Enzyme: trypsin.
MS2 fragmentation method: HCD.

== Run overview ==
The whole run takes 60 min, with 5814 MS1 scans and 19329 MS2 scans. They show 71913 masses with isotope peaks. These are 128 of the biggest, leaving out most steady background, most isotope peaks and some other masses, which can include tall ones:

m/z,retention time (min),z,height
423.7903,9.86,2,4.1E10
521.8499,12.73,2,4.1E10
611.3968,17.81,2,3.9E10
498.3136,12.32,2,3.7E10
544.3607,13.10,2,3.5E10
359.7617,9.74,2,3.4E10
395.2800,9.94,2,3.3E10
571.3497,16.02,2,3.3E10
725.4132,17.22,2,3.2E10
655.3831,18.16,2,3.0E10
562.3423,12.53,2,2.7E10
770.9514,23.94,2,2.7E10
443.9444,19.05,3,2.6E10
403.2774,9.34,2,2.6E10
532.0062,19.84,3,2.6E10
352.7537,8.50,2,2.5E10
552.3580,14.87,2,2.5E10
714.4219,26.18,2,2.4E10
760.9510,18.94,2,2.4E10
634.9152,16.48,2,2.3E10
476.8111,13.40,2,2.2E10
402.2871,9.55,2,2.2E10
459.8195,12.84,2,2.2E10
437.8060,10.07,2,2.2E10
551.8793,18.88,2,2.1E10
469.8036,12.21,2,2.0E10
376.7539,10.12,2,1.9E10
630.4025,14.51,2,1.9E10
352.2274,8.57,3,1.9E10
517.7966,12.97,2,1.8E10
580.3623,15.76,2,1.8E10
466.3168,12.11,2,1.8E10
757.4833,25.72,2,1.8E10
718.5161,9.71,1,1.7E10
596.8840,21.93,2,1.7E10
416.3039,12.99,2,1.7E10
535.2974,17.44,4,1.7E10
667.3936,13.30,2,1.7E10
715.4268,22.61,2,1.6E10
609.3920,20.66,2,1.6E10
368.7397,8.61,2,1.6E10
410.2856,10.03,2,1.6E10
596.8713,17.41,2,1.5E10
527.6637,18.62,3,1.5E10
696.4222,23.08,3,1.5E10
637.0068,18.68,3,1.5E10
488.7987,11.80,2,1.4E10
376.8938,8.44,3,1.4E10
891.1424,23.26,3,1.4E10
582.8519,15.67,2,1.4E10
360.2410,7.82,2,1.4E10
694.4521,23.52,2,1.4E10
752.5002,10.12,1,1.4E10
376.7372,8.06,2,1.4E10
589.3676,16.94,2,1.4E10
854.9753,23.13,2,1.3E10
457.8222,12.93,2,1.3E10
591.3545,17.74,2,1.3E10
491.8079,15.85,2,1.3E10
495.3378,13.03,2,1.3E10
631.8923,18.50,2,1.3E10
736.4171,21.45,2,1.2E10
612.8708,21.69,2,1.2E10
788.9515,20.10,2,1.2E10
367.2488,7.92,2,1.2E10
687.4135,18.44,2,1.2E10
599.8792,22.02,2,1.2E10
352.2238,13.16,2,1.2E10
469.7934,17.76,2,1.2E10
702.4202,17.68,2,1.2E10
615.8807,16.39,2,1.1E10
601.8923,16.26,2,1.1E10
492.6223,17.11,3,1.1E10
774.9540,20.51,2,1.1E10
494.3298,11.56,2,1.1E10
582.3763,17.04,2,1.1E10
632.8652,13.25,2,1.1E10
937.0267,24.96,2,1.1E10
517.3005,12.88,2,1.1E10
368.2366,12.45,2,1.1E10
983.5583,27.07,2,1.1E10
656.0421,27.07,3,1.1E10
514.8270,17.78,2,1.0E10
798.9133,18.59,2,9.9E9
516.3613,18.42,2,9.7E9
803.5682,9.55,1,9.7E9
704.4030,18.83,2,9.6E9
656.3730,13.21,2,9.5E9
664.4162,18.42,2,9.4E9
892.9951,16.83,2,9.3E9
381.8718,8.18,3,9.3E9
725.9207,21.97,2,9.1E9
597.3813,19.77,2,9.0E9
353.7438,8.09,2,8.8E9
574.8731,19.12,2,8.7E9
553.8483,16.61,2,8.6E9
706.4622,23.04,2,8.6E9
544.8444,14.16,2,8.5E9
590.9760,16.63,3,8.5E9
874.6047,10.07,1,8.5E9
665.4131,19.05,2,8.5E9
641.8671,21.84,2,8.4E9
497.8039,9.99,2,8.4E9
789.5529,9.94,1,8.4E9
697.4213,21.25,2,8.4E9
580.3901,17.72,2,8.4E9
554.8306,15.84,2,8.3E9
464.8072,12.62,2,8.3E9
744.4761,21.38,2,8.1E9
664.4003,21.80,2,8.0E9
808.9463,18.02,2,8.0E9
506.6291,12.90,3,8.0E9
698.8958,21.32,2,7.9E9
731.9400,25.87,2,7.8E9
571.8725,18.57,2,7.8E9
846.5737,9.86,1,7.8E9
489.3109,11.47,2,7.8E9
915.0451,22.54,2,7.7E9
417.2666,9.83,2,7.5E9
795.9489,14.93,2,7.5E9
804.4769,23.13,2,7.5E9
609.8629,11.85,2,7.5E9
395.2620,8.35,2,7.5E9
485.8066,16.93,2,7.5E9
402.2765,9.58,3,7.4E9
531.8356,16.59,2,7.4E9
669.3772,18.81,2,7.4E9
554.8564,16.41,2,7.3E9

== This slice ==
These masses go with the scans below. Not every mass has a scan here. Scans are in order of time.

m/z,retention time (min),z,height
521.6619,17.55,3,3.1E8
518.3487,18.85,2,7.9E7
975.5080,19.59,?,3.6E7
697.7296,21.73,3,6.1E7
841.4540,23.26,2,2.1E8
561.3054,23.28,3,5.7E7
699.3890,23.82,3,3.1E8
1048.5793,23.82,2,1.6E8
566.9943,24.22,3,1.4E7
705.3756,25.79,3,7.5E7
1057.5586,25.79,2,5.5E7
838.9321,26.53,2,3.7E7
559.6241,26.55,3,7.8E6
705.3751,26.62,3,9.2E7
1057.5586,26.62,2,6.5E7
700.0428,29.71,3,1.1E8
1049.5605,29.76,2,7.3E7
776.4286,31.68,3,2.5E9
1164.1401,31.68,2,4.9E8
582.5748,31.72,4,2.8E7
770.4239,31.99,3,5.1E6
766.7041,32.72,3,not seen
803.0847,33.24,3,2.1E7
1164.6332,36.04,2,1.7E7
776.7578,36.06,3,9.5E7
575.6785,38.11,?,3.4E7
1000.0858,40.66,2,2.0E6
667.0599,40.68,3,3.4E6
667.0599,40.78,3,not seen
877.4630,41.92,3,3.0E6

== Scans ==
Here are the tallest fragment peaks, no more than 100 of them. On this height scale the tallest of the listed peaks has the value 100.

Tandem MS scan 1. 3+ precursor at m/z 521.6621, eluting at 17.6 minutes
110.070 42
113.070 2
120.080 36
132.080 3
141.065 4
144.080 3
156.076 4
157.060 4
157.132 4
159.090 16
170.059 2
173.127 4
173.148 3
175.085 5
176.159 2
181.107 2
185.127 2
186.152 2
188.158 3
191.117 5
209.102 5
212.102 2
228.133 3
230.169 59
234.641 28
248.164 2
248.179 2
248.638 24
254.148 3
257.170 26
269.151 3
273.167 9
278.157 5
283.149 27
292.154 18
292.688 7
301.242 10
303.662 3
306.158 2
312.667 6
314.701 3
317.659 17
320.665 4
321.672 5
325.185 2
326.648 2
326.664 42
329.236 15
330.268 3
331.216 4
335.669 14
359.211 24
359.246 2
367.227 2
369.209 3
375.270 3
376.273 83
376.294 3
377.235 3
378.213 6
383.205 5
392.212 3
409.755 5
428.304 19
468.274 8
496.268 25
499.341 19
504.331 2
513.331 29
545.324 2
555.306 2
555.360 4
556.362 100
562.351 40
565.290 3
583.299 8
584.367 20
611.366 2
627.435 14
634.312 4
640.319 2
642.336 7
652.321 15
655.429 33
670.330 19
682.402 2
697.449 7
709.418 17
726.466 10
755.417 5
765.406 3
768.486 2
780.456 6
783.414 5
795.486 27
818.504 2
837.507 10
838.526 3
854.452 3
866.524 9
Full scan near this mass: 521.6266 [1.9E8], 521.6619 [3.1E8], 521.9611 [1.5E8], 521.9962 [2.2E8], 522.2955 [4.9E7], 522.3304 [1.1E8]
Top candidate: [TMT6plex]-VVAGVAS[Dehydrated]ALAHK[TMT6plex]
How sure: 0.90
Interpreted peaks: 556.362 b4, 376.273 y1, 230.169 intact tag, 110.070 imm(H), 655.429 b5, 513.331 y2, 795.486 b7, 257.170 y2++, 584.367 y3, 428.304 b2, 499.341 b3, 329.236 b1, 627.435 a5, 301.242 a1, 726.466 b6, 837.507 y6, 866.524 b8, 292.688 y3++, 697.449 y4, 209.102 int AH, 141.065 int AS[Dehydrated], 157.132 int AL-CO, 254.148 int S[Dehydrated]AL, 228.133 int VAG, 838.526 a8, 185.127 int AL, 768.486 y5, 181.107 int AH-CO, 325.185 int AS[Dehydrated]AL, 212.102 int AS[Dehydrated]A, 113.070 int AS[Dehydrated]-CO, 359.246 y1-NH3

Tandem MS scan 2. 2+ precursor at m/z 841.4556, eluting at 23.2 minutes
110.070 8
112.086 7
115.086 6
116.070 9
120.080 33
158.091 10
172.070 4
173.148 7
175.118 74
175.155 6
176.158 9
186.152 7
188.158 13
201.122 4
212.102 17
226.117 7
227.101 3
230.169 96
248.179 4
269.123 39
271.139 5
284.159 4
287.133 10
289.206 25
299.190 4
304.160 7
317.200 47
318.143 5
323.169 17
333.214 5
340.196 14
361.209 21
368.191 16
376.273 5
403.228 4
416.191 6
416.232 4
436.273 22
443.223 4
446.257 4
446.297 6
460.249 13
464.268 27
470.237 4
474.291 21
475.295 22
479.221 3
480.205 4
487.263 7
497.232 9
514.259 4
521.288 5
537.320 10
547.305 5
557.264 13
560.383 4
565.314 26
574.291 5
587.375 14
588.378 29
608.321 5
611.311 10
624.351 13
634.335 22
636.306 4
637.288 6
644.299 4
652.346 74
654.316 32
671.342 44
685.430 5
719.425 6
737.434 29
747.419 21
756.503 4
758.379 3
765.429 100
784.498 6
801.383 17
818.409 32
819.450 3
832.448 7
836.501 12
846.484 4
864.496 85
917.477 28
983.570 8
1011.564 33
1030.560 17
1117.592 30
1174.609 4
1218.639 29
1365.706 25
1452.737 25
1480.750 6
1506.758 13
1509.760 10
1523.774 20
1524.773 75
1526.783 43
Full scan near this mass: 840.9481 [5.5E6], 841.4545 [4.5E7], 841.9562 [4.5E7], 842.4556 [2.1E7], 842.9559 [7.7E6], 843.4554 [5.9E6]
Top candidate: [TMT6plex]-SFTSLVFPNGVER
How sure: 0.99
Interpreted peaks: 765.429 b5, 230.169 intact tag, 864.496 b6, 175.118 y1, 652.346 b4, 317.200 b1, 671.342 y6, 269.123 int PNG, 1011.564 b7, 120.080 imm(F), 654.316 y6-NH3, 818.409 y7, 1117.592 y10, 737.434 a5, 1218.639 y11, 917.477 y8, 464.268 b2, 565.314 b3, 1365.706 y12, 289.206 a1, 634.335 b4-H2O, 436.273 a2, 747.419 b5-H2O, 1030.560 y9, 212.102 int PN, 801.383 y7-NH3, 368.191 int PNGV, 557.264 y5-NH3, 624.351 a4, 460.249 y4, 836.501 a6, 537.320 a3, 287.133 y2-NH3, 158.091 y1-NH3, 497.232 int PNGVE, 983.570 a7, 112.086 imm(R-NH3), 832.448 precursor-H2O++, 304.160 y2, 416.191 int FPNG, 547.305 b3-H2O, 574.291 y5, 271.139 int NGV, 172.070 int NG, 201.122 int SL, 846.484 b6-H2O, 446.257 b2-H2O, 403.228 y3, 443.223 y4-NH3

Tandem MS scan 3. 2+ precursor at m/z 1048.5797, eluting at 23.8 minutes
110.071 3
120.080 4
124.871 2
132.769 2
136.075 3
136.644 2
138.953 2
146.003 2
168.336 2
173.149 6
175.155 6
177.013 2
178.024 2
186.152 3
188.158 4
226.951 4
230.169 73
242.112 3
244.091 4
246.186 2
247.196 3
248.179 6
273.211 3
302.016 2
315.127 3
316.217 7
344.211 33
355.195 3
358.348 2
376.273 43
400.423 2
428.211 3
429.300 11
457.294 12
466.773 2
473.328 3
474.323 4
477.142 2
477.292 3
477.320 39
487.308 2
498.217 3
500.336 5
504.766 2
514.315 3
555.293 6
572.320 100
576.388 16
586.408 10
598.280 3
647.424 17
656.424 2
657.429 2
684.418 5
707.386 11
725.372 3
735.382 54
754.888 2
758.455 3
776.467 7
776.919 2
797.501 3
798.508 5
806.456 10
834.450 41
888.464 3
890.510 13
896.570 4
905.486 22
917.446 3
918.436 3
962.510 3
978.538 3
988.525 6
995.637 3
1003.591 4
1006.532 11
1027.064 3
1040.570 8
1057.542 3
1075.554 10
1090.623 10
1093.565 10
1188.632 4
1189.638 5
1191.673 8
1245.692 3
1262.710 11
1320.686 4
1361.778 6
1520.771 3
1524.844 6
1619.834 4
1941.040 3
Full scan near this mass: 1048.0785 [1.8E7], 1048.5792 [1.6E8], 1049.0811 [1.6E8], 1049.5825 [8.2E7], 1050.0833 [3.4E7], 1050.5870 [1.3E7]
Top candidate: [TMT6plex]-NLDYVATSINEAVTK[TMT6plex]
How sure: 0.99
Interpreted peaks: 572.320 b3, 230.169 intact tag, 735.382 b4, 376.273 y1, 834.450 b5, 477.320 y2, 344.211 b1, 905.486 b6, 647.424 y4, 576.388 y3, 890.510 y6, 457.294 b2, 429.300 a2, 1262.710 y10, 1006.532 b7, 707.386 a4, 1093.565 b8, 1075.554 b8-H2O, 1090.623 y8, 806.456 a5, 1191.673 y9, 316.217 a1, 776.467 y5, 1524.844 y12, 555.293 b3-NH3, 988.525 b7-H2O, 1361.778 y11, 1189.638 b9-H2O 13C, 1003.591 y7, 1320.686 b10, 1188.632 b9-H2O, 1619.834 b13, 244.091 int NE, 758.455 y5-H2O, 888.464 b6-NH3, 136.075 imm(Y), 1520.771 b12, 978.538 a7, 428.211 int INEA, 315.127 int NEA, 1245.692 y10-NH3

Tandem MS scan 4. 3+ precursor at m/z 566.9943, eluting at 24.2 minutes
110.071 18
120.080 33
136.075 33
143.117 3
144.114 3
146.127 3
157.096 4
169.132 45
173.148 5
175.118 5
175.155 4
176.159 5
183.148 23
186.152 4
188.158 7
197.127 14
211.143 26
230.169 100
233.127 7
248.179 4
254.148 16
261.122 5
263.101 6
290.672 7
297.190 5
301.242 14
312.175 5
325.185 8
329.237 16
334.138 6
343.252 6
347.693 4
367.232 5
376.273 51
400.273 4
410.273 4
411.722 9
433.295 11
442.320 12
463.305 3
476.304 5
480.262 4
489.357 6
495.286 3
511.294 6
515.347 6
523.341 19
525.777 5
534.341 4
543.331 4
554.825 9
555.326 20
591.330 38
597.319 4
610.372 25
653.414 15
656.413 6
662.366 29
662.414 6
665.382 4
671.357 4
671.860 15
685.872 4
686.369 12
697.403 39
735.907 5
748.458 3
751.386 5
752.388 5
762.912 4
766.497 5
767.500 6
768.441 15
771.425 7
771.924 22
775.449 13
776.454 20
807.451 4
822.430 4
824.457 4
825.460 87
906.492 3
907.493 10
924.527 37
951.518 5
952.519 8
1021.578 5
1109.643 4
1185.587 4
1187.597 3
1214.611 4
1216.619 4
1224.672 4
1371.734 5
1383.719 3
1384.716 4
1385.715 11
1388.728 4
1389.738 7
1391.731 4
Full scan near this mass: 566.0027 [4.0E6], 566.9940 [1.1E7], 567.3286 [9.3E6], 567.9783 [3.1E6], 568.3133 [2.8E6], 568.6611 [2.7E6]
Top candidate: [TMT6plex]-VFDAIMNFRK[TMT6plex]
How sure: 0.99
Interpreted peaks: 230.169 intact tag, 376.273 y1, 591.330 b3, 924.527 y5, 120.080 imm(F), 662.366 b4, 776.454 y4-NH3, 329.237 b1, 301.242 a1, 775.449 b5, 907.493 y5-NH3, 554.825 y7++, 662.414 y3-NH3, 334.138 int FDA, 515.347 y2-NH3, 476.304 b2, 685.872 y9++, 906.492 b6

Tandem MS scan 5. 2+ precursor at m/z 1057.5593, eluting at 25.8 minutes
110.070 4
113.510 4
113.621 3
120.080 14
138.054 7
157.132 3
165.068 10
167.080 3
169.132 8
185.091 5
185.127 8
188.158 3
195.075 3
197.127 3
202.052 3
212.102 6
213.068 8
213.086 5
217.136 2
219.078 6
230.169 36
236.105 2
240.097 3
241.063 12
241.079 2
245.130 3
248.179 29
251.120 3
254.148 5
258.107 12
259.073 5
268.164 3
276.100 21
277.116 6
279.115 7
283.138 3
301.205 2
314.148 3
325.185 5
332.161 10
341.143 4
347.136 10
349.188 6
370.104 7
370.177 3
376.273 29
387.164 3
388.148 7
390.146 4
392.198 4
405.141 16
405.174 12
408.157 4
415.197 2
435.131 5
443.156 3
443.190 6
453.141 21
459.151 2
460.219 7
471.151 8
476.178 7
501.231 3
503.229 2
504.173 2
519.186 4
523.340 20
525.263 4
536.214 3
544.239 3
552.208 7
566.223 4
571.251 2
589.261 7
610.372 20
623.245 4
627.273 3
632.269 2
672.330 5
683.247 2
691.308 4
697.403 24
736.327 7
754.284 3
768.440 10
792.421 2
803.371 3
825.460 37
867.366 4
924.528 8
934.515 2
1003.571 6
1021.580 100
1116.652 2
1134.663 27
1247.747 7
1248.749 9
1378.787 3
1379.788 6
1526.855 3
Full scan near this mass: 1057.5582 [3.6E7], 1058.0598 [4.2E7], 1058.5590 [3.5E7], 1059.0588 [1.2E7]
Top candidate: LAM[Oxidation]QEFMILPVGASSFK[TMT6plex]
How sure: 0.99
Interpreted peaks: 1021.580 y8, 825.460 y6, 230.169 intact tag, 376.273 y1, 1134.663 y9, 697.403 y4, 276.100 int M[Oxidation]Q, 523.340 y2, 610.372 y3, 405.141 int M[Oxidation]QE, 120.080 imm(F), 405.174 int QEF, 258.107 int QE, 332.161 b3, 347.136 int AM[Oxidation]Q, 768.440 y5, 1248.749 y10 13C, 924.528 y7, 185.127 b2, 169.132 int PV-CO, 589.261 b5, 552.208 int M[Oxidation]QEF, 279.115 int FM, 476.178 int AM[Oxidation]QE, 460.219 b4, 1247.747 y10, 736.327 b6, 219.078 int AM[Oxidation], 1003.571 y8-H2O, 443.190 b4-NH3, 277.116 int EF, 254.148 int PVG, 672.330 b6-CH4SO, 325.185 int PVGA, 392.198 int FMI, 525.263 b5-CH4SO, 408.157 int EFM, 390.146 int EFM-H2O, 867.366 b7, 387.164 int QEF-H2O, 314.148 b3-H2O, 197.127 int PV, 803.371 b7-CH4SO, 245.130 int MI, 268.164 b3-CH4SO, 157.132 a2, 251.120 int FM-CO, 1378.787 y11, 536.214 int QEFM, 240.097 int QE-H2O, 217.136 int MI-CO, 1116.652 y9-H2O, 571.251 b5-H2O

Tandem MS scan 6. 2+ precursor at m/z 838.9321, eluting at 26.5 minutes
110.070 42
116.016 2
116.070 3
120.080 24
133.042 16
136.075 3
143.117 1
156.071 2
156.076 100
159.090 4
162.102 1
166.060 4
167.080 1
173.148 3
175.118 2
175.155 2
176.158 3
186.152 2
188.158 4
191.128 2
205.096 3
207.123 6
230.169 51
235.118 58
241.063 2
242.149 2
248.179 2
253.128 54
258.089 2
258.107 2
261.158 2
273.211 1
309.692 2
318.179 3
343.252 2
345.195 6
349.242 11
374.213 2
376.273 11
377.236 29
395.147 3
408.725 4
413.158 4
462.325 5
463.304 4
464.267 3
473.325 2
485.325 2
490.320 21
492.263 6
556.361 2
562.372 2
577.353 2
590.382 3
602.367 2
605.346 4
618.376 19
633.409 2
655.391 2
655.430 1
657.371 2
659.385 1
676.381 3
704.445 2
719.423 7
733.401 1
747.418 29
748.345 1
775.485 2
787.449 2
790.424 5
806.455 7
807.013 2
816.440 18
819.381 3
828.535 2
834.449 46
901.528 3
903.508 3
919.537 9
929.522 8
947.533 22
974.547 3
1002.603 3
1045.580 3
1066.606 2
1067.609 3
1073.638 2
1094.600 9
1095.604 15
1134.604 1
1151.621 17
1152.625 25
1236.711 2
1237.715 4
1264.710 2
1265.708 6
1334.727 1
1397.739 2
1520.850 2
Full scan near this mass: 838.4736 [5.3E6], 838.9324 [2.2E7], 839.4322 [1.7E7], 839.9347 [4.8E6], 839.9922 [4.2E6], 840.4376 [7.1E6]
Top candidate: [TMT6plex]-FIQESIFGLC[Carbamidomethyl]PH
How sure: 0.99
Interpreted peaks: 156.076 y1, 235.118 y2-H2O, 253.128 y2, 230.169 intact tag, 834.449 b5, 110.070 imm(H), 377.236 b1, 747.418 b4, 120.080 imm(F), 947.533 b6, 490.320 b2, 618.376 b3, 816.440 b5-H2O, 1151.621 b8, 133.042 imm(C(cam)), 349.242 a1, 1094.600 b7, 919.537 a6, 929.522 b6-H2O, 806.455 a5, 719.423 a4, 462.325 a2, 413.158 y3, 205.096 int FG, 590.382 a3, 395.147 y3-H2O, 318.179 int IFG, 1066.606 a7, 1236.711 a9, 258.107 int QE, 1264.710 b9, 258.089 int C[Carbamidomethyl]P, 242.149 int IQ, 261.158 int IF, 1134.604 b8-NH3

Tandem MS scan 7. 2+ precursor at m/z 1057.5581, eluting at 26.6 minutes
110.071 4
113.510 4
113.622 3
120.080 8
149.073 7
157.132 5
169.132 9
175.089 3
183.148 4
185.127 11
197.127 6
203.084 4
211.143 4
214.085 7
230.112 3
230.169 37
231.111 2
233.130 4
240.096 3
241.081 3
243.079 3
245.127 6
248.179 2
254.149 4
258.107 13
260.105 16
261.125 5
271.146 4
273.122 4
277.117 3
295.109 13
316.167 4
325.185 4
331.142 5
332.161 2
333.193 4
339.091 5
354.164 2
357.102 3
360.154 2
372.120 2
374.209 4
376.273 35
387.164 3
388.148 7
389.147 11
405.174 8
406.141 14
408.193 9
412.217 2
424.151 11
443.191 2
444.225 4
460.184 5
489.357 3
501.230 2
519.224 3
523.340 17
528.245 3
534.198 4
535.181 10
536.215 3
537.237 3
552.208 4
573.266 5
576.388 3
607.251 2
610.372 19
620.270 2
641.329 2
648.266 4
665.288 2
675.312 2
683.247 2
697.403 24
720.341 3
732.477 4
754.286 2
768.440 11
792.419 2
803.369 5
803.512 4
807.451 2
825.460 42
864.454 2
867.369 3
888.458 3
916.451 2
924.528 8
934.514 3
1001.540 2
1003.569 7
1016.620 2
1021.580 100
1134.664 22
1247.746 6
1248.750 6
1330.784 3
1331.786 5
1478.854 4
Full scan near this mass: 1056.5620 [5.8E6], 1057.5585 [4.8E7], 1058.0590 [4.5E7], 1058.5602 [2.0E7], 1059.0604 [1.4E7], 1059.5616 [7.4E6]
The same precursor as scan 5. A modification may sit on another residue here, which would move the fragments between the two sites. Recurring here: that scan's y3, y4, y5, y6, y7, y8, y9 and y10.
Top candidate: LAMQEFM[Oxidation]ILPVGASSFK[TMT6plex]
How sure: 0.99
Interpreted peaks: 1021.580 y8, 825.460 y6, 230.169 intact tag, 376.273 y1, 697.403 y4, 1134.664 y9, 610.372 y3, 523.340 y2, 260.105 int MQ, 406.141 int EFM[Oxidation]-H2O, 295.109 int FM[Oxidation], 258.107 int QE, 389.147 int MQE, 185.127 b2, 768.440 y5, 424.151 int EFM[Oxidation], 408.193 int FM[Oxidation]I, 169.132 int PV-CO, 924.528 y7, 120.080 imm(F), 405.174 int QEF, 1003.569 y8-H2O, 1248.750 y10 13C, 197.127 int PV, 1247.746 y10, 157.132 a2, 573.266 b5, 460.184 int AMQE, 331.142 int AMQ, 1331.786 y11-CH4SO 13C, 261.125 int M[Oxidation]I, 803.369 b7-CH4SO, 374.209 int M[Oxidation]IL, 183.148 int LP-CO, 325.185 int PVGA, 233.130 int M[Oxidation]I-CO, 254.149 int PVG, 552.208 int QEFM[Oxidation], 316.167 b3, 203.084 int AM, 444.225 b4, 211.143 int LP, 1330.784 y11-CH4SO, 175.089 int AM-CO, 277.117 int EF, 867.369 b7, 230.112 int QE-CO, 240.096 int QE-H2O, 537.237 int EFM[Oxidation]I, 387.164 int QEF-H2O, 536.215 int MQEF, 807.451 y6-H2O, 412.217 int PVGAS, 916.451 b8-CH4SO

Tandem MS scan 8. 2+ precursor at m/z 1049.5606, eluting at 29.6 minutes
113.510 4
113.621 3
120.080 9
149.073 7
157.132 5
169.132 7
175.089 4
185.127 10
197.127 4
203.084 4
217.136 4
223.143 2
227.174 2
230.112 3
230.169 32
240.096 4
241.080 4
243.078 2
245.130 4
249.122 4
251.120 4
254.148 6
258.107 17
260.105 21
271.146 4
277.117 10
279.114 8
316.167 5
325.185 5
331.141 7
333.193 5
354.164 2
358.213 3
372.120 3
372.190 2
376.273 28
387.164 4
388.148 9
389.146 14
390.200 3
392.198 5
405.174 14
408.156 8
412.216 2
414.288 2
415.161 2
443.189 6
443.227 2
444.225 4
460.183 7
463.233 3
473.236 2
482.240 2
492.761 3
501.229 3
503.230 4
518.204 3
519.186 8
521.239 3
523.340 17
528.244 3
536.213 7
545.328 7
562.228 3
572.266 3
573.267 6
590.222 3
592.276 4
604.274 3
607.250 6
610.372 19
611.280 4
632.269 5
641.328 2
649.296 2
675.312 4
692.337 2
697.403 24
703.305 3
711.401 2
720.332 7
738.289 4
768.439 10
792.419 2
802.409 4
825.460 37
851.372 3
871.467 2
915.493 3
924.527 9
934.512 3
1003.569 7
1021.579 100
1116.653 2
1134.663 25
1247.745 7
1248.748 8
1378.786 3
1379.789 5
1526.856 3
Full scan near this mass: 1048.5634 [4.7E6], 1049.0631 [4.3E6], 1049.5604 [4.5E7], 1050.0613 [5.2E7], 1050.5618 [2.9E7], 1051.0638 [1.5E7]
Compared with scan 7, this peptide measures about 15.99 Da lighter. Shared peaks include that scan's y3, y4, y5, y6, y7, y8, y9 and y10. Shifted by that mass: that scan's b7 to 851.372.
Top candidate: LAMQEFMILPVGASSFK[TMT6plex]
How sure: 0.99
Interpreted peaks: 1021.579 y8, 825.460 y6, 230.169 intact tag, 376.273 y1, 1134.663 y9, 697.403 y4, 260.105 int MQ, 610.372 y3, 258.107 int QE, 523.340 y2, 389.146 int MQE, 405.174 int QEF, 768.439 y5, 185.127 b2, 277.117 int EF, 120.080 imm(F), 924.527 y7, 408.156 int EFM, 279.114 int FM, 1248.748 y10 13C, 460.183 int AMQE, 1003.569 y8-H2O, 536.213 int MQEF, 720.332 b6, 169.132 int PV-CO, 331.141 int AMQ, 1247.745 y10, 573.267 b5, 254.148 int PVG, 157.132 a2, 316.167 b3, 392.198 int FMI, 325.185 int PVGA, 1379.789 y11 13C, 217.136 int MI-CO, 175.089 int AM-CO, 245.130 int MI, 251.120 int FM-CO, 444.225 b4, 387.164 int QEF-H2O, 197.127 int PV, 240.096 int QE-H2O, 203.084 int AM, 249.122 int EF-CO, 521.239 int EFMI, 851.372 b7, 230.112 int QE-CO, 1378.786 y11, 358.213 int MIL, 703.305 b6-NH3, 227.174 int IL, 692.337 a6, 412.216 int PVGAS, 1116.653 y9-H2O

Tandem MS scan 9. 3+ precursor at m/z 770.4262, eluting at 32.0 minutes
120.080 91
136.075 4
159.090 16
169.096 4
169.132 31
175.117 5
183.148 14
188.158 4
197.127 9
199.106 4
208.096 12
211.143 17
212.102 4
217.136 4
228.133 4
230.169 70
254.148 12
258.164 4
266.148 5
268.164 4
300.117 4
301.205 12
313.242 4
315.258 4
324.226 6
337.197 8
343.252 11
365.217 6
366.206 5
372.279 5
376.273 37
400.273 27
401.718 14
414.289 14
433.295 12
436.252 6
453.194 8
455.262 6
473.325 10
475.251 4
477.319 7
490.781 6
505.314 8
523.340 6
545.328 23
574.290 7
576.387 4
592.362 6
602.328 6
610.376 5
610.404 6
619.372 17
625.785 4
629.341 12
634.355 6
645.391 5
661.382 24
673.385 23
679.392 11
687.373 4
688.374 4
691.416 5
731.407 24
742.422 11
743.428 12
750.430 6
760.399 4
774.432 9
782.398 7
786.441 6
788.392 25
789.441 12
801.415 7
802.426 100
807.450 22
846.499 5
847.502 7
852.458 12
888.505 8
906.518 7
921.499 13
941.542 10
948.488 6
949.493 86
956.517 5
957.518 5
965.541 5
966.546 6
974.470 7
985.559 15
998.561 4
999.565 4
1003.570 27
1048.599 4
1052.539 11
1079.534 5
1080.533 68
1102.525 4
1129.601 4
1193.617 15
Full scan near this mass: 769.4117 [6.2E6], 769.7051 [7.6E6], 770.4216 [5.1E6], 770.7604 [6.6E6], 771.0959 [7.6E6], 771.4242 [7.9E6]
Compared with scan 8, this peptide measures about 211.15 Da heavier. Recurring here: scan 8's y1, y2 and y3.
Top candidate: [TMT6plex]-LAMQEFMILPVGAS[Dehydrated]SFK[TMT6plex]
How sure: 0.60
Competing matches: [TMT6plex]-LAMQEFMILPVGASS[Dehydrated]FK[TMT6plex] (0.25)
The doubt is over which residue is modified.
Interpreted peaks under the best match: 802.426 b5, 120.080 imm(F), 949.493 b6, 230.169 intact tag, 1080.533 b7, 376.273 y1, 169.132 int PV-CO, 1003.570 y8, 661.382 y4-H2O, 545.328 b3, 673.385 b4, 807.450 y6, 211.143 int LP, 985.559 y8-H2O, 1193.617 b8, 414.289 b2, 183.148 int LP-CO, 921.499 a6, 254.148 int PVG, 789.441 y6-H2O, 1052.539 a7, 343.252 b1, 679.392 y4, 197.127 int PV, 774.432 a5, 888.505 y7-H2O, 906.518 y7, 592.362 y3-H2O, 455.262 int MILP, 523.340 y2, 750.430 y5, 324.226 int ILP, 948.488 y15++, 610.376 y3, 645.391 a4, 315.258 a1, 228.133 int VGA

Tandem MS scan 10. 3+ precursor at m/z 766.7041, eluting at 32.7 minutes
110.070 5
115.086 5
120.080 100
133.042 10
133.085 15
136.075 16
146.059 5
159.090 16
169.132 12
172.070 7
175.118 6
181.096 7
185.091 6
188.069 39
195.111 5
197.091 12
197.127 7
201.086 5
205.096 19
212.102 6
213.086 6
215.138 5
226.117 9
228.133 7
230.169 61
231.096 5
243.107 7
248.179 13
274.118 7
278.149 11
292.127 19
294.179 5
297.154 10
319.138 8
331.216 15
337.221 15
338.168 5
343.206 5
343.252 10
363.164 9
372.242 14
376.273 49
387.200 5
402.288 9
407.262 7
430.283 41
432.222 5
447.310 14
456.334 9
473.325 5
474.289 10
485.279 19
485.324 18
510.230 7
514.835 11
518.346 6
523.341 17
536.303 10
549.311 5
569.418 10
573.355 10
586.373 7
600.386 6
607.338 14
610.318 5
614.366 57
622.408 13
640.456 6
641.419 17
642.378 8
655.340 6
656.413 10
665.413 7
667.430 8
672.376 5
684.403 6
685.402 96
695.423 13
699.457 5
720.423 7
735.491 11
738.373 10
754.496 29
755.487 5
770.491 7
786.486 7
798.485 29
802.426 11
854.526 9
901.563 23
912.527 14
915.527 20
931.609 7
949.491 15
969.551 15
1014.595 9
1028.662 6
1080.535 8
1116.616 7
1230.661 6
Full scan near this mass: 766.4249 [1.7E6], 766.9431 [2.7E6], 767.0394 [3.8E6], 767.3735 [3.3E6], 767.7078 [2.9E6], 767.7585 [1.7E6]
Top candidate: [TMT6plex]-AALEAINGFNLFGNQGC[Carbamidomethyl]SW
How sure: 0.99
Interpreted peaks: 120.080 imm(F), 685.402 b5, 230.169 intact tag, 614.366 b4, 798.485 b6, 292.127 y2, 205.096 y1, 485.324 b3, 159.090 imm(W), 969.551 b8, 912.527 b7, 372.242 b2, 133.042 imm(C(cam)), 319.138 int NGF, 274.118 y2-H2O, 770.491 a6, 586.373 a4, 1116.616 b9, 1230.661 b10, 432.222 int INGF

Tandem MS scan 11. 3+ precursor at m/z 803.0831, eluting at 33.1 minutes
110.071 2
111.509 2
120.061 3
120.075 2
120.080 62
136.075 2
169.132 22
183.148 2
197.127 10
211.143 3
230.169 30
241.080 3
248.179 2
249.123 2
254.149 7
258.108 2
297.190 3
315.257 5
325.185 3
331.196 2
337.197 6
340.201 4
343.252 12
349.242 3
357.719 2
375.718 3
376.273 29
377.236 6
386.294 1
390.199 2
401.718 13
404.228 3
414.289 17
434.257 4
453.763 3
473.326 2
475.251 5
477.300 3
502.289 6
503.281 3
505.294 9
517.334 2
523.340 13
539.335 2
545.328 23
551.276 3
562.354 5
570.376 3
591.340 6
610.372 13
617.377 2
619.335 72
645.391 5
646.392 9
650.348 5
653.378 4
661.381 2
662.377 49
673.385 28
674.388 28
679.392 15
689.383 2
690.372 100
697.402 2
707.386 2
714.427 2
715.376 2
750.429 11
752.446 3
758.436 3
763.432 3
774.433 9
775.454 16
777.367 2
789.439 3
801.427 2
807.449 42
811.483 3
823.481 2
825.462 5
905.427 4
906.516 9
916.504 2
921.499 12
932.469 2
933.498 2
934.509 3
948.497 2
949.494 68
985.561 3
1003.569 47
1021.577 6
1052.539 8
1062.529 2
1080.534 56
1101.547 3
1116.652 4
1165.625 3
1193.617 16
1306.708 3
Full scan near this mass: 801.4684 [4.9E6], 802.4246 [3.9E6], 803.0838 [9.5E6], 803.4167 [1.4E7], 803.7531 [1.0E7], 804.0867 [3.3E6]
Compared with scan 8, the neutral mass is about 309.12 Da heavier. Recurring here: that scan's y1, y2 and y3.
Top candidate: [TMT6plex]-LAMQEFMILPVGAS[Phospho]SFK[TMT6plex]
How sure: 0.98
Interpreted peaks: 949.494 b6, 120.080 imm(F), 1080.534 b7, 1003.569 y8-H3PO4, 807.449 y6-H3PO4, 230.169 intact tag, 376.273 y1, 673.385 b4, 545.328 b3, 169.132 int PV-CO, 414.289 b2, 1193.617 b8, 679.392 y4-H3PO4, 523.340 y2, 610.372 y3, 343.252 b1, 921.499 a6, 750.429 y5-H3PO4, 197.127 int PV, 906.516 y7-H3PO4, 1052.539 a7, 254.149 int PVG, 502.289 y8-H3PO4++, 645.391 a4, 315.257 a1, 905.427 y6, 340.201 y4-H3PO4++, 1116.652 y9-H3PO4, 1165.625 a8, 551.276 y8++, 1306.708 b9, 211.143 int LP, 1101.547 y8, 404.228 y6-H3PO4++, 325.185 int PVGA, 375.718 y5-H3PO4++, 453.763 y7-H3PO4++, 258.108 int QE, 183.148 int LP-CO, 777.367 y4, 517.334 a3, 1062.529 b7-H2O, 948.497 y15-H3PO4++, 932.469 b6-NH3, 386.294 a2

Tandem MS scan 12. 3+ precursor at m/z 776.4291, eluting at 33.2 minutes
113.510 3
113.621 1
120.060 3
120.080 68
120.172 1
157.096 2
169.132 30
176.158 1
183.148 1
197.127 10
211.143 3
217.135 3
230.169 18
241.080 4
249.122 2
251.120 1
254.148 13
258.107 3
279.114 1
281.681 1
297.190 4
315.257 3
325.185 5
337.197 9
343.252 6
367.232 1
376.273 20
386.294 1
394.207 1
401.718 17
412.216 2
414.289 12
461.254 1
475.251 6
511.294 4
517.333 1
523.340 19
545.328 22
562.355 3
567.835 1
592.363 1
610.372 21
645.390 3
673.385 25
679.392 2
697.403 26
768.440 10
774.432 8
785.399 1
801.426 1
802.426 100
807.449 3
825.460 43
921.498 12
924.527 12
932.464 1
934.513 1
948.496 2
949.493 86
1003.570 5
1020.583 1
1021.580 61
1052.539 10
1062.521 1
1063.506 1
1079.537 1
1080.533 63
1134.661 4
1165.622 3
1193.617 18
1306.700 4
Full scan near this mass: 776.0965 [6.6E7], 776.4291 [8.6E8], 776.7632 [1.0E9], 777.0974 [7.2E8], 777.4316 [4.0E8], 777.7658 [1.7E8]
Compared with scan 8, the neutral mass is about 229.16 Da heavier. Recurring here: that scan's y2, y3, y4, y5, y6, y7, y8 and y9. Moved by the same mass: scan 8's b2 to 414.289, b3 to 545.328, b4 to 673.385, b5 to 802.426, b6 to 949.493.
Top candidate: [TMT6plex]-LAMQEFMILPVGASSFK[TMT6plex]
How sure: 0.99
Interpreted peaks: 802.426 b5, 949.493 b6, 120.080 imm(F), 1080.533 b7, 1021.580 y8, 825.460 y6, 169.132 int PV-CO, 697.403 y4, 673.385 b4, 545.328 b3, 610.372 y3, 376.273 y1, 523.340 y2, 230.169 intact tag, 1193.617 b8, 254.148 int PVG, 414.289 b2, 921.498 a6, 924.527 y7, 768.440 y5, 1052.539 a7, 197.127 int PV, 774.432 a5, 343.252 b1, 325.185 int PVGA, 1003.570 y8-H2O, 1134.661 y9, 1306.700 b9, 511.294 y8++, 1165.622 a8, 258.107 int QE, 211.143 int LP, 315.257 a1, 645.390 a4, 807.449 y6-H2O, 679.392 y4-H2O, 948.496 y15-H2O++, 157.096 int VG, 412.216 int PVGAS, 517.333 a3, 251.120 int FM-CO, 1063.506 b7-NH3, 183.148 int LP-CO, 932.464 b6-NH3, 592.363 y3-H2O, 785.399 b5-NH3, 279.114 int FM, 367.232 int LPVG, 1062.521 b7-H2O, 567.835 y9++, 386.294 a2

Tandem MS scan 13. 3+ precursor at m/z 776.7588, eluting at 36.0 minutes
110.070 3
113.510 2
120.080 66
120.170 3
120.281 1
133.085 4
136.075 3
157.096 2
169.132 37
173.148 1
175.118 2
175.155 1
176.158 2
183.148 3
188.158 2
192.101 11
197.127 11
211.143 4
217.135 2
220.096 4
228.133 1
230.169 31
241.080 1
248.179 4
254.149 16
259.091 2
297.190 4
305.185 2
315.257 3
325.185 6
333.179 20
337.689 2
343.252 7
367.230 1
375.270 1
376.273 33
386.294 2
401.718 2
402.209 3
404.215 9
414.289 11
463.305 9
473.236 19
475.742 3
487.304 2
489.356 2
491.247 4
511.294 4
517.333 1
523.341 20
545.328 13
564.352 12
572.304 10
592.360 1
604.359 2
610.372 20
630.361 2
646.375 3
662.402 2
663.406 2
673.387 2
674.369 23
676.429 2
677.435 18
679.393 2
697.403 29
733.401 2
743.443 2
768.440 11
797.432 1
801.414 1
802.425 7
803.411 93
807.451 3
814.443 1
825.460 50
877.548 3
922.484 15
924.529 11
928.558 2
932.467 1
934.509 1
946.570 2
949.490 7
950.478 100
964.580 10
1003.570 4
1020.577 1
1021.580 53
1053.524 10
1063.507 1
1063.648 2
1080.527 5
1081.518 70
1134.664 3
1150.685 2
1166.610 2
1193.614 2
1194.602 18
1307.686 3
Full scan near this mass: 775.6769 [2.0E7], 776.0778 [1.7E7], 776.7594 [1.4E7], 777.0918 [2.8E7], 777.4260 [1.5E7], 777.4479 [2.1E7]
Relative to scan 12, this peptide measures about 0.99 Da heavier. Shared peaks include scan 12's y3, y4, y5, y6, y7, y8, y8++ and y9. Moved by the same mass: that scan's b4 to 674.369, b5 to 803.411, b6 to 950.478, b7 to 1081.518, b8 to 1194.602.
Top candidate: [TMT6plex]-LAMQ[Deamidated]EFMILPVGASSFK[TMT6plex]
How sure: 0.99
Interpreted peaks: 950.478 b6, 803.411 b5, 1081.518 b7, 120.080 imm(F), 1021.580 y8, 825.460 y6, 169.132 int PV-CO, 376.273 y1, 230.169 intact tag, 697.403 y4, 674.369 b4, 523.341 y2, 610.372 y3, 1194.602 b8, 254.149 int PVG, 922.484 a6, 545.328 b3, 768.440 y5, 414.289 b2, 924.529 y7, 197.127 int PV, 1053.524 a7, 343.252 b1, 325.185 int PVGA, 511.294 y8++, 1003.570 y8-H2O, 211.143 int LP, 1307.686 b9, 807.451 y6-H2O, 183.148 int LP-CO, 1134.664 y9, 315.257 a1, 646.375 a4, 1166.610 a8, 679.393 y4-H2O, 259.091 int Q[Deamidated]E, 157.096 int VG, 386.294 a2, 241.080 int Q[Deamidated]E-H2O, 932.467 b6-H2O, 517.333 a3, 228.133 int VGA, 592.360 y3-H2O, 1063.507 b7-H2O, 367.230 int LPVG

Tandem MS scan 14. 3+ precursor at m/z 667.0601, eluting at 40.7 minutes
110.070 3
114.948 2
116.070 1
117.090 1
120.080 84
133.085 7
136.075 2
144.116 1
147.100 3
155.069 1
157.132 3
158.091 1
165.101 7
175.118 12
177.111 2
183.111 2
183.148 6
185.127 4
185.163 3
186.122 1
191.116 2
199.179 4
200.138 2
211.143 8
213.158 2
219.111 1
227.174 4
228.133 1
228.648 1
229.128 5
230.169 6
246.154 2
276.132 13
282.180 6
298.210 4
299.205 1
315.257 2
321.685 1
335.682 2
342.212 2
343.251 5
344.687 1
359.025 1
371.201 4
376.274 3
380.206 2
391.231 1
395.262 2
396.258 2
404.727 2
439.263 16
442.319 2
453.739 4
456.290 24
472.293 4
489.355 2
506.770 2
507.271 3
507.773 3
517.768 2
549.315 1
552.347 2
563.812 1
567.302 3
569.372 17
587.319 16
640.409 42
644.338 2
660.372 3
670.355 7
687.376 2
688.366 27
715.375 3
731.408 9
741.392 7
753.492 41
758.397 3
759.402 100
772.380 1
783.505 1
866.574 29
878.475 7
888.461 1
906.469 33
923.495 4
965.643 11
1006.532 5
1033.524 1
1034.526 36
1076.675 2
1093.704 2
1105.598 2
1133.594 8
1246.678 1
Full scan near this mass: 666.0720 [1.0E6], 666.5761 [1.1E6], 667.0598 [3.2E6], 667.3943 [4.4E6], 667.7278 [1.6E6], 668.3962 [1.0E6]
Top candidate: [TMT6plex]-LEDTAFQVLLALPLAR
How sure: 0.99
Interpreted peaks: 759.402 b5, 120.080 imm(F), 640.409 y6, 753.492 y7, 1034.526 b7, 906.469 b6, 866.574 y8, 688.366 b4, 456.290 y4, 569.372 y5, 587.319 b3, 439.263 y4-NH3, 276.132 int FQ, 175.118 y1, 965.643 y9, 731.408 a5, 211.143 int LP, 1133.594 b8, 741.392 b5-H2O, 670.355 b4-H2O, 878.475 a6, 183.148 int LP-CO, 282.180 int ALP, 230.169 intact tag, 1006.532 a7, 229.128 y2-NH3, 343.251 b1, 298.210 int LLA, 472.293 b2, 227.174 int LL, 185.127 int LA, 199.179 int LL-CO, 157.132 int LA-CO, 660.372 a4, 185.163 int VL-CO, 1093.704 y10, 213.158 int VL, 342.212 y3-NH3, 552.347 y5-NH3, 200.138 int QV-CO, 315.257 a1, 1076.675 y10-NH3, 395.262 int LALP, 246.154 y2, 191.116 int AF-CO, 1105.598 a8, 228.648 y4++, 158.091 y1-NH3, 228.133 int QV, 219.111 int AF, 888.461 b6-H2O, 1246.678 b9

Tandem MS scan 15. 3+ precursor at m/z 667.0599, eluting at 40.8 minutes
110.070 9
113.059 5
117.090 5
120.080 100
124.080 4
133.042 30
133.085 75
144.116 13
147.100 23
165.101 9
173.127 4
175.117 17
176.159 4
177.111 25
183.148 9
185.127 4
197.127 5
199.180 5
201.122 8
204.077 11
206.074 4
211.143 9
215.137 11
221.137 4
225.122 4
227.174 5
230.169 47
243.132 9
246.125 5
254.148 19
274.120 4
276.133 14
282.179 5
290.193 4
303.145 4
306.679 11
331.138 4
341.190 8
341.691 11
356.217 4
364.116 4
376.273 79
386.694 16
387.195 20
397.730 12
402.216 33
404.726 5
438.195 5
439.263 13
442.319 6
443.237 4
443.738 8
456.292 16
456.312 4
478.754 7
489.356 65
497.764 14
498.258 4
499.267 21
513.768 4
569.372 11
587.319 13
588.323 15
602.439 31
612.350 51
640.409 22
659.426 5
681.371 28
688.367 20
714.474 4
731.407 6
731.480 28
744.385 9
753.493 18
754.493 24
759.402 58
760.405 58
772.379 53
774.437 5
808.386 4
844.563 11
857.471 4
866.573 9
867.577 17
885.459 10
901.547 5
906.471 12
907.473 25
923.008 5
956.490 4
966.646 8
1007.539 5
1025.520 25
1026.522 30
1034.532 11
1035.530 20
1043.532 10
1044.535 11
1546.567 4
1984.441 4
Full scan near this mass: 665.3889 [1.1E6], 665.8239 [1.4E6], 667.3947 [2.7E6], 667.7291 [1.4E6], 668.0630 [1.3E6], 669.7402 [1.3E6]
The same precursor as scan 14 and at about the same time. Recurring here: that scan's b6, b7, y1, y4, y5, y6, y7 and y8.
Top candidate: [TMT6plex]-LEDTAFQVLLALPLAR
How sure: 0.99
Interpreted peaks: 120.080 imm(F), 759.402 b5, 230.169 intact tag, 640.409 y6, 688.367 b4, 753.493 y7, 175.117 y1, 456.292 y4, 587.319 b3, 439.263 y4-NH3, 906.471 b6, 569.372 y5, 1034.532 b7, 866.573 y8, 731.407 a5, 282.179 int ALP

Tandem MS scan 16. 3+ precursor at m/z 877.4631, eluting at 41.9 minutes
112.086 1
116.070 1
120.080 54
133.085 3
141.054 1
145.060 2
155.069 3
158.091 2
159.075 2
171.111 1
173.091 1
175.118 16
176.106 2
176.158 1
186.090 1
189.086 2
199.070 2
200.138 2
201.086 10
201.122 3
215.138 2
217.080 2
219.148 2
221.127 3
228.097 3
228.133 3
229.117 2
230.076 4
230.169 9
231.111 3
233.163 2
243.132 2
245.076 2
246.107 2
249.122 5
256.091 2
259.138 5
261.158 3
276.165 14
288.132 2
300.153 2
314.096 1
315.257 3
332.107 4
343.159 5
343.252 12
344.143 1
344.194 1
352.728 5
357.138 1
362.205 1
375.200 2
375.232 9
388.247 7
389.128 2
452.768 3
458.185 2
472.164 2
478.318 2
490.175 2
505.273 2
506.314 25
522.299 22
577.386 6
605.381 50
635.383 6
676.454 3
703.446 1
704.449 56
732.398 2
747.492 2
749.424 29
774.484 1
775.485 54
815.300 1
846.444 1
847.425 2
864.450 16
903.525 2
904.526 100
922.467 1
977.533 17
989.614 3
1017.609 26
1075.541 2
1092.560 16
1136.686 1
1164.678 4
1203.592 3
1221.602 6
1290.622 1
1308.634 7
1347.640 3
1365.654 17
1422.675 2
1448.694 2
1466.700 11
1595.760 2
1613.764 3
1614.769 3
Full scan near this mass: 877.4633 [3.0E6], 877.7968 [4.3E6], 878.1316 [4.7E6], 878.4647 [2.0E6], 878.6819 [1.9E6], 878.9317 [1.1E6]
Top candidate: [TMT6plex]-LYVVAELFTGSEDLDNIFVTR
How sure: 0.99
Interpreted peaks: 904.526 b6, 704.449 b4, 120.080 imm(F), 775.485 b5, 605.381 b3, 749.424 y6, 1017.609 b7, 506.314 b2, 522.299 y4, 1365.654 y12, 977.533 y8, 1092.560 y9, 175.118 y1, 864.450 y7, 276.165 y2, 343.252 b1, 1466.700 y13, 201.086 int AE, 230.169 intact tag, 375.232 y3, 1308.634 y11, 577.386 a3, 1221.602 y10, 635.383 y5, 259.138 y2-NH3, 343.159 int LDN, 249.122 int FT, 1164.678 b8, 332.107 int SED, 230.076 int DN, 221.127 int FT-CO, 231.111 int FT-H2O, 315.257 a1, 228.097 int TGS-H2O, 1614.769 y14 13C, 201.122 int VT, 676.454 a4, 261.158 int LF, 1347.640 y12-H2O, 1203.592 y10-H2O, 989.614 a7, 228.133 int NI, 1613.764 y14, 158.091 y1-NH3, 229.117 int DL, 732.398 y6-NH3, 217.080 int SE, 233.163 int LF-CO, 389.128 int GSED, 458.185 int DLDN, 245.076 int ED, 505.273 y4-NH3, 159.075 int TG, 215.138 int EL-CO, 1448.694 y13-H2O, 200.138 int NI-CO, 246.107 int TGS, 747.492 a5, 375.200 int NIF, 847.425 y7-NH3, 199.070 int SE-H2O, 1595.760 y14-H2O, 478.318 a2, 189.086 int SE-CO, 1075.541 y9-NH3, 300.153 int VAE, 145.060 int GS, 243.132 int EL, 171.111 int VA, 362.205 int YVV, 1136.686 a8, 1290.622 y11-H2O, 846.444 y7-H2O, 173.091 int AE-CO, 344.143 int DLD, 314.096 int SED-H2O, 112.086 imm(R-NH3)

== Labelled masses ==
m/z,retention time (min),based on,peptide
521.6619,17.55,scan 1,[TMT6plex]-VVAGVAS[Dehydrated]ALAHK[TMT6plex]
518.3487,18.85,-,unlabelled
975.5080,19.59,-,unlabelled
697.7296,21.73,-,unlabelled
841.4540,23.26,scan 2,[TMT6plex]-SFTSLVFPNGVER
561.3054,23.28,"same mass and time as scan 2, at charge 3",[TMT6plex]-SFTSLVFPNGVER
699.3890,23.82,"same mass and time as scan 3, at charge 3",[TMT6plex]-NLDYVATSINEAVTK[TMT6plex]
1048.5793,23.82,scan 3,[TMT6plex]-NLDYVATSINEAVTK[TMT6plex]
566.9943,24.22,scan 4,[TMT6plex]-VFDAIMNFRK[TMT6plex]
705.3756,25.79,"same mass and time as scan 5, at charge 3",LAM[Oxidation]QEFMILPVGASSFK[TMT6plex]
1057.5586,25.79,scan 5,LAM[Oxidation]QEFMILPVGASSFK[TMT6plex]
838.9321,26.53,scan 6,[TMT6plex]-FIQESIFGLC[Carbamidomethyl]PH
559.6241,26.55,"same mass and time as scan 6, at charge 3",[TMT6plex]-FIQESIFGLC[Carbamidomethyl]PH
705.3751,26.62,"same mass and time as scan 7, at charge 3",LAMQEFM[Oxidation]ILPVGASSFK[TMT6plex]
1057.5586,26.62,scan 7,LAMQEFM[Oxidation]ILPVGASSFK[TMT6plex]
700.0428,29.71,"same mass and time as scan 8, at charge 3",LAMQEFMILPVGASSFK[TMT6plex]
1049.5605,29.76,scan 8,LAMQEFMILPVGASSFK[TMT6plex]
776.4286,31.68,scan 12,[TMT6plex]-LAMQEFMILPVGASSFK[TMT6plex]
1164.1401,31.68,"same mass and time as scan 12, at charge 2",[TMT6plex]-LAMQEFMILPVGASSFK[TMT6plex]
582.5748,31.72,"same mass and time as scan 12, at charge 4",[TMT6plex]-LAMQEFMILPVGASSFK[TMT6plex]
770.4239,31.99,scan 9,[TMT6plex]-LAMQEFMILPVGAS[Dehydrated]SFK[TMT6plex] (site uncertain)
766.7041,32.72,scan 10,[TMT6plex]-AALEAINGFNLFGNQGC[Carbamidomethyl]SW
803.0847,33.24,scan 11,[TMT6plex]-LAMQEFMILPVGAS[Phospho]SFK[TMT6plex]
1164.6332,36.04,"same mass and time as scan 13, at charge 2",[TMT6plex]-LAMQ[Deamidated]EFMILPVGASSFK[TMT6plex]
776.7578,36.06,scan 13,[TMT6plex]-LAMQ[Deamidated]EFMILPVGASSFK[TMT6plex]
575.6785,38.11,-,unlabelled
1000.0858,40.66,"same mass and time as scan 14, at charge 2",[TMT6plex]-LEDTAFQVLLALPLAR
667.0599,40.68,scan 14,[TMT6plex]-LEDTAFQVLLALPLAR
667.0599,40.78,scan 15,[TMT6plex]-LEDTAFQVLLALPLAR
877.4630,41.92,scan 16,[TMT6plex]-LYVVAELFTGSEDLDNIFVTR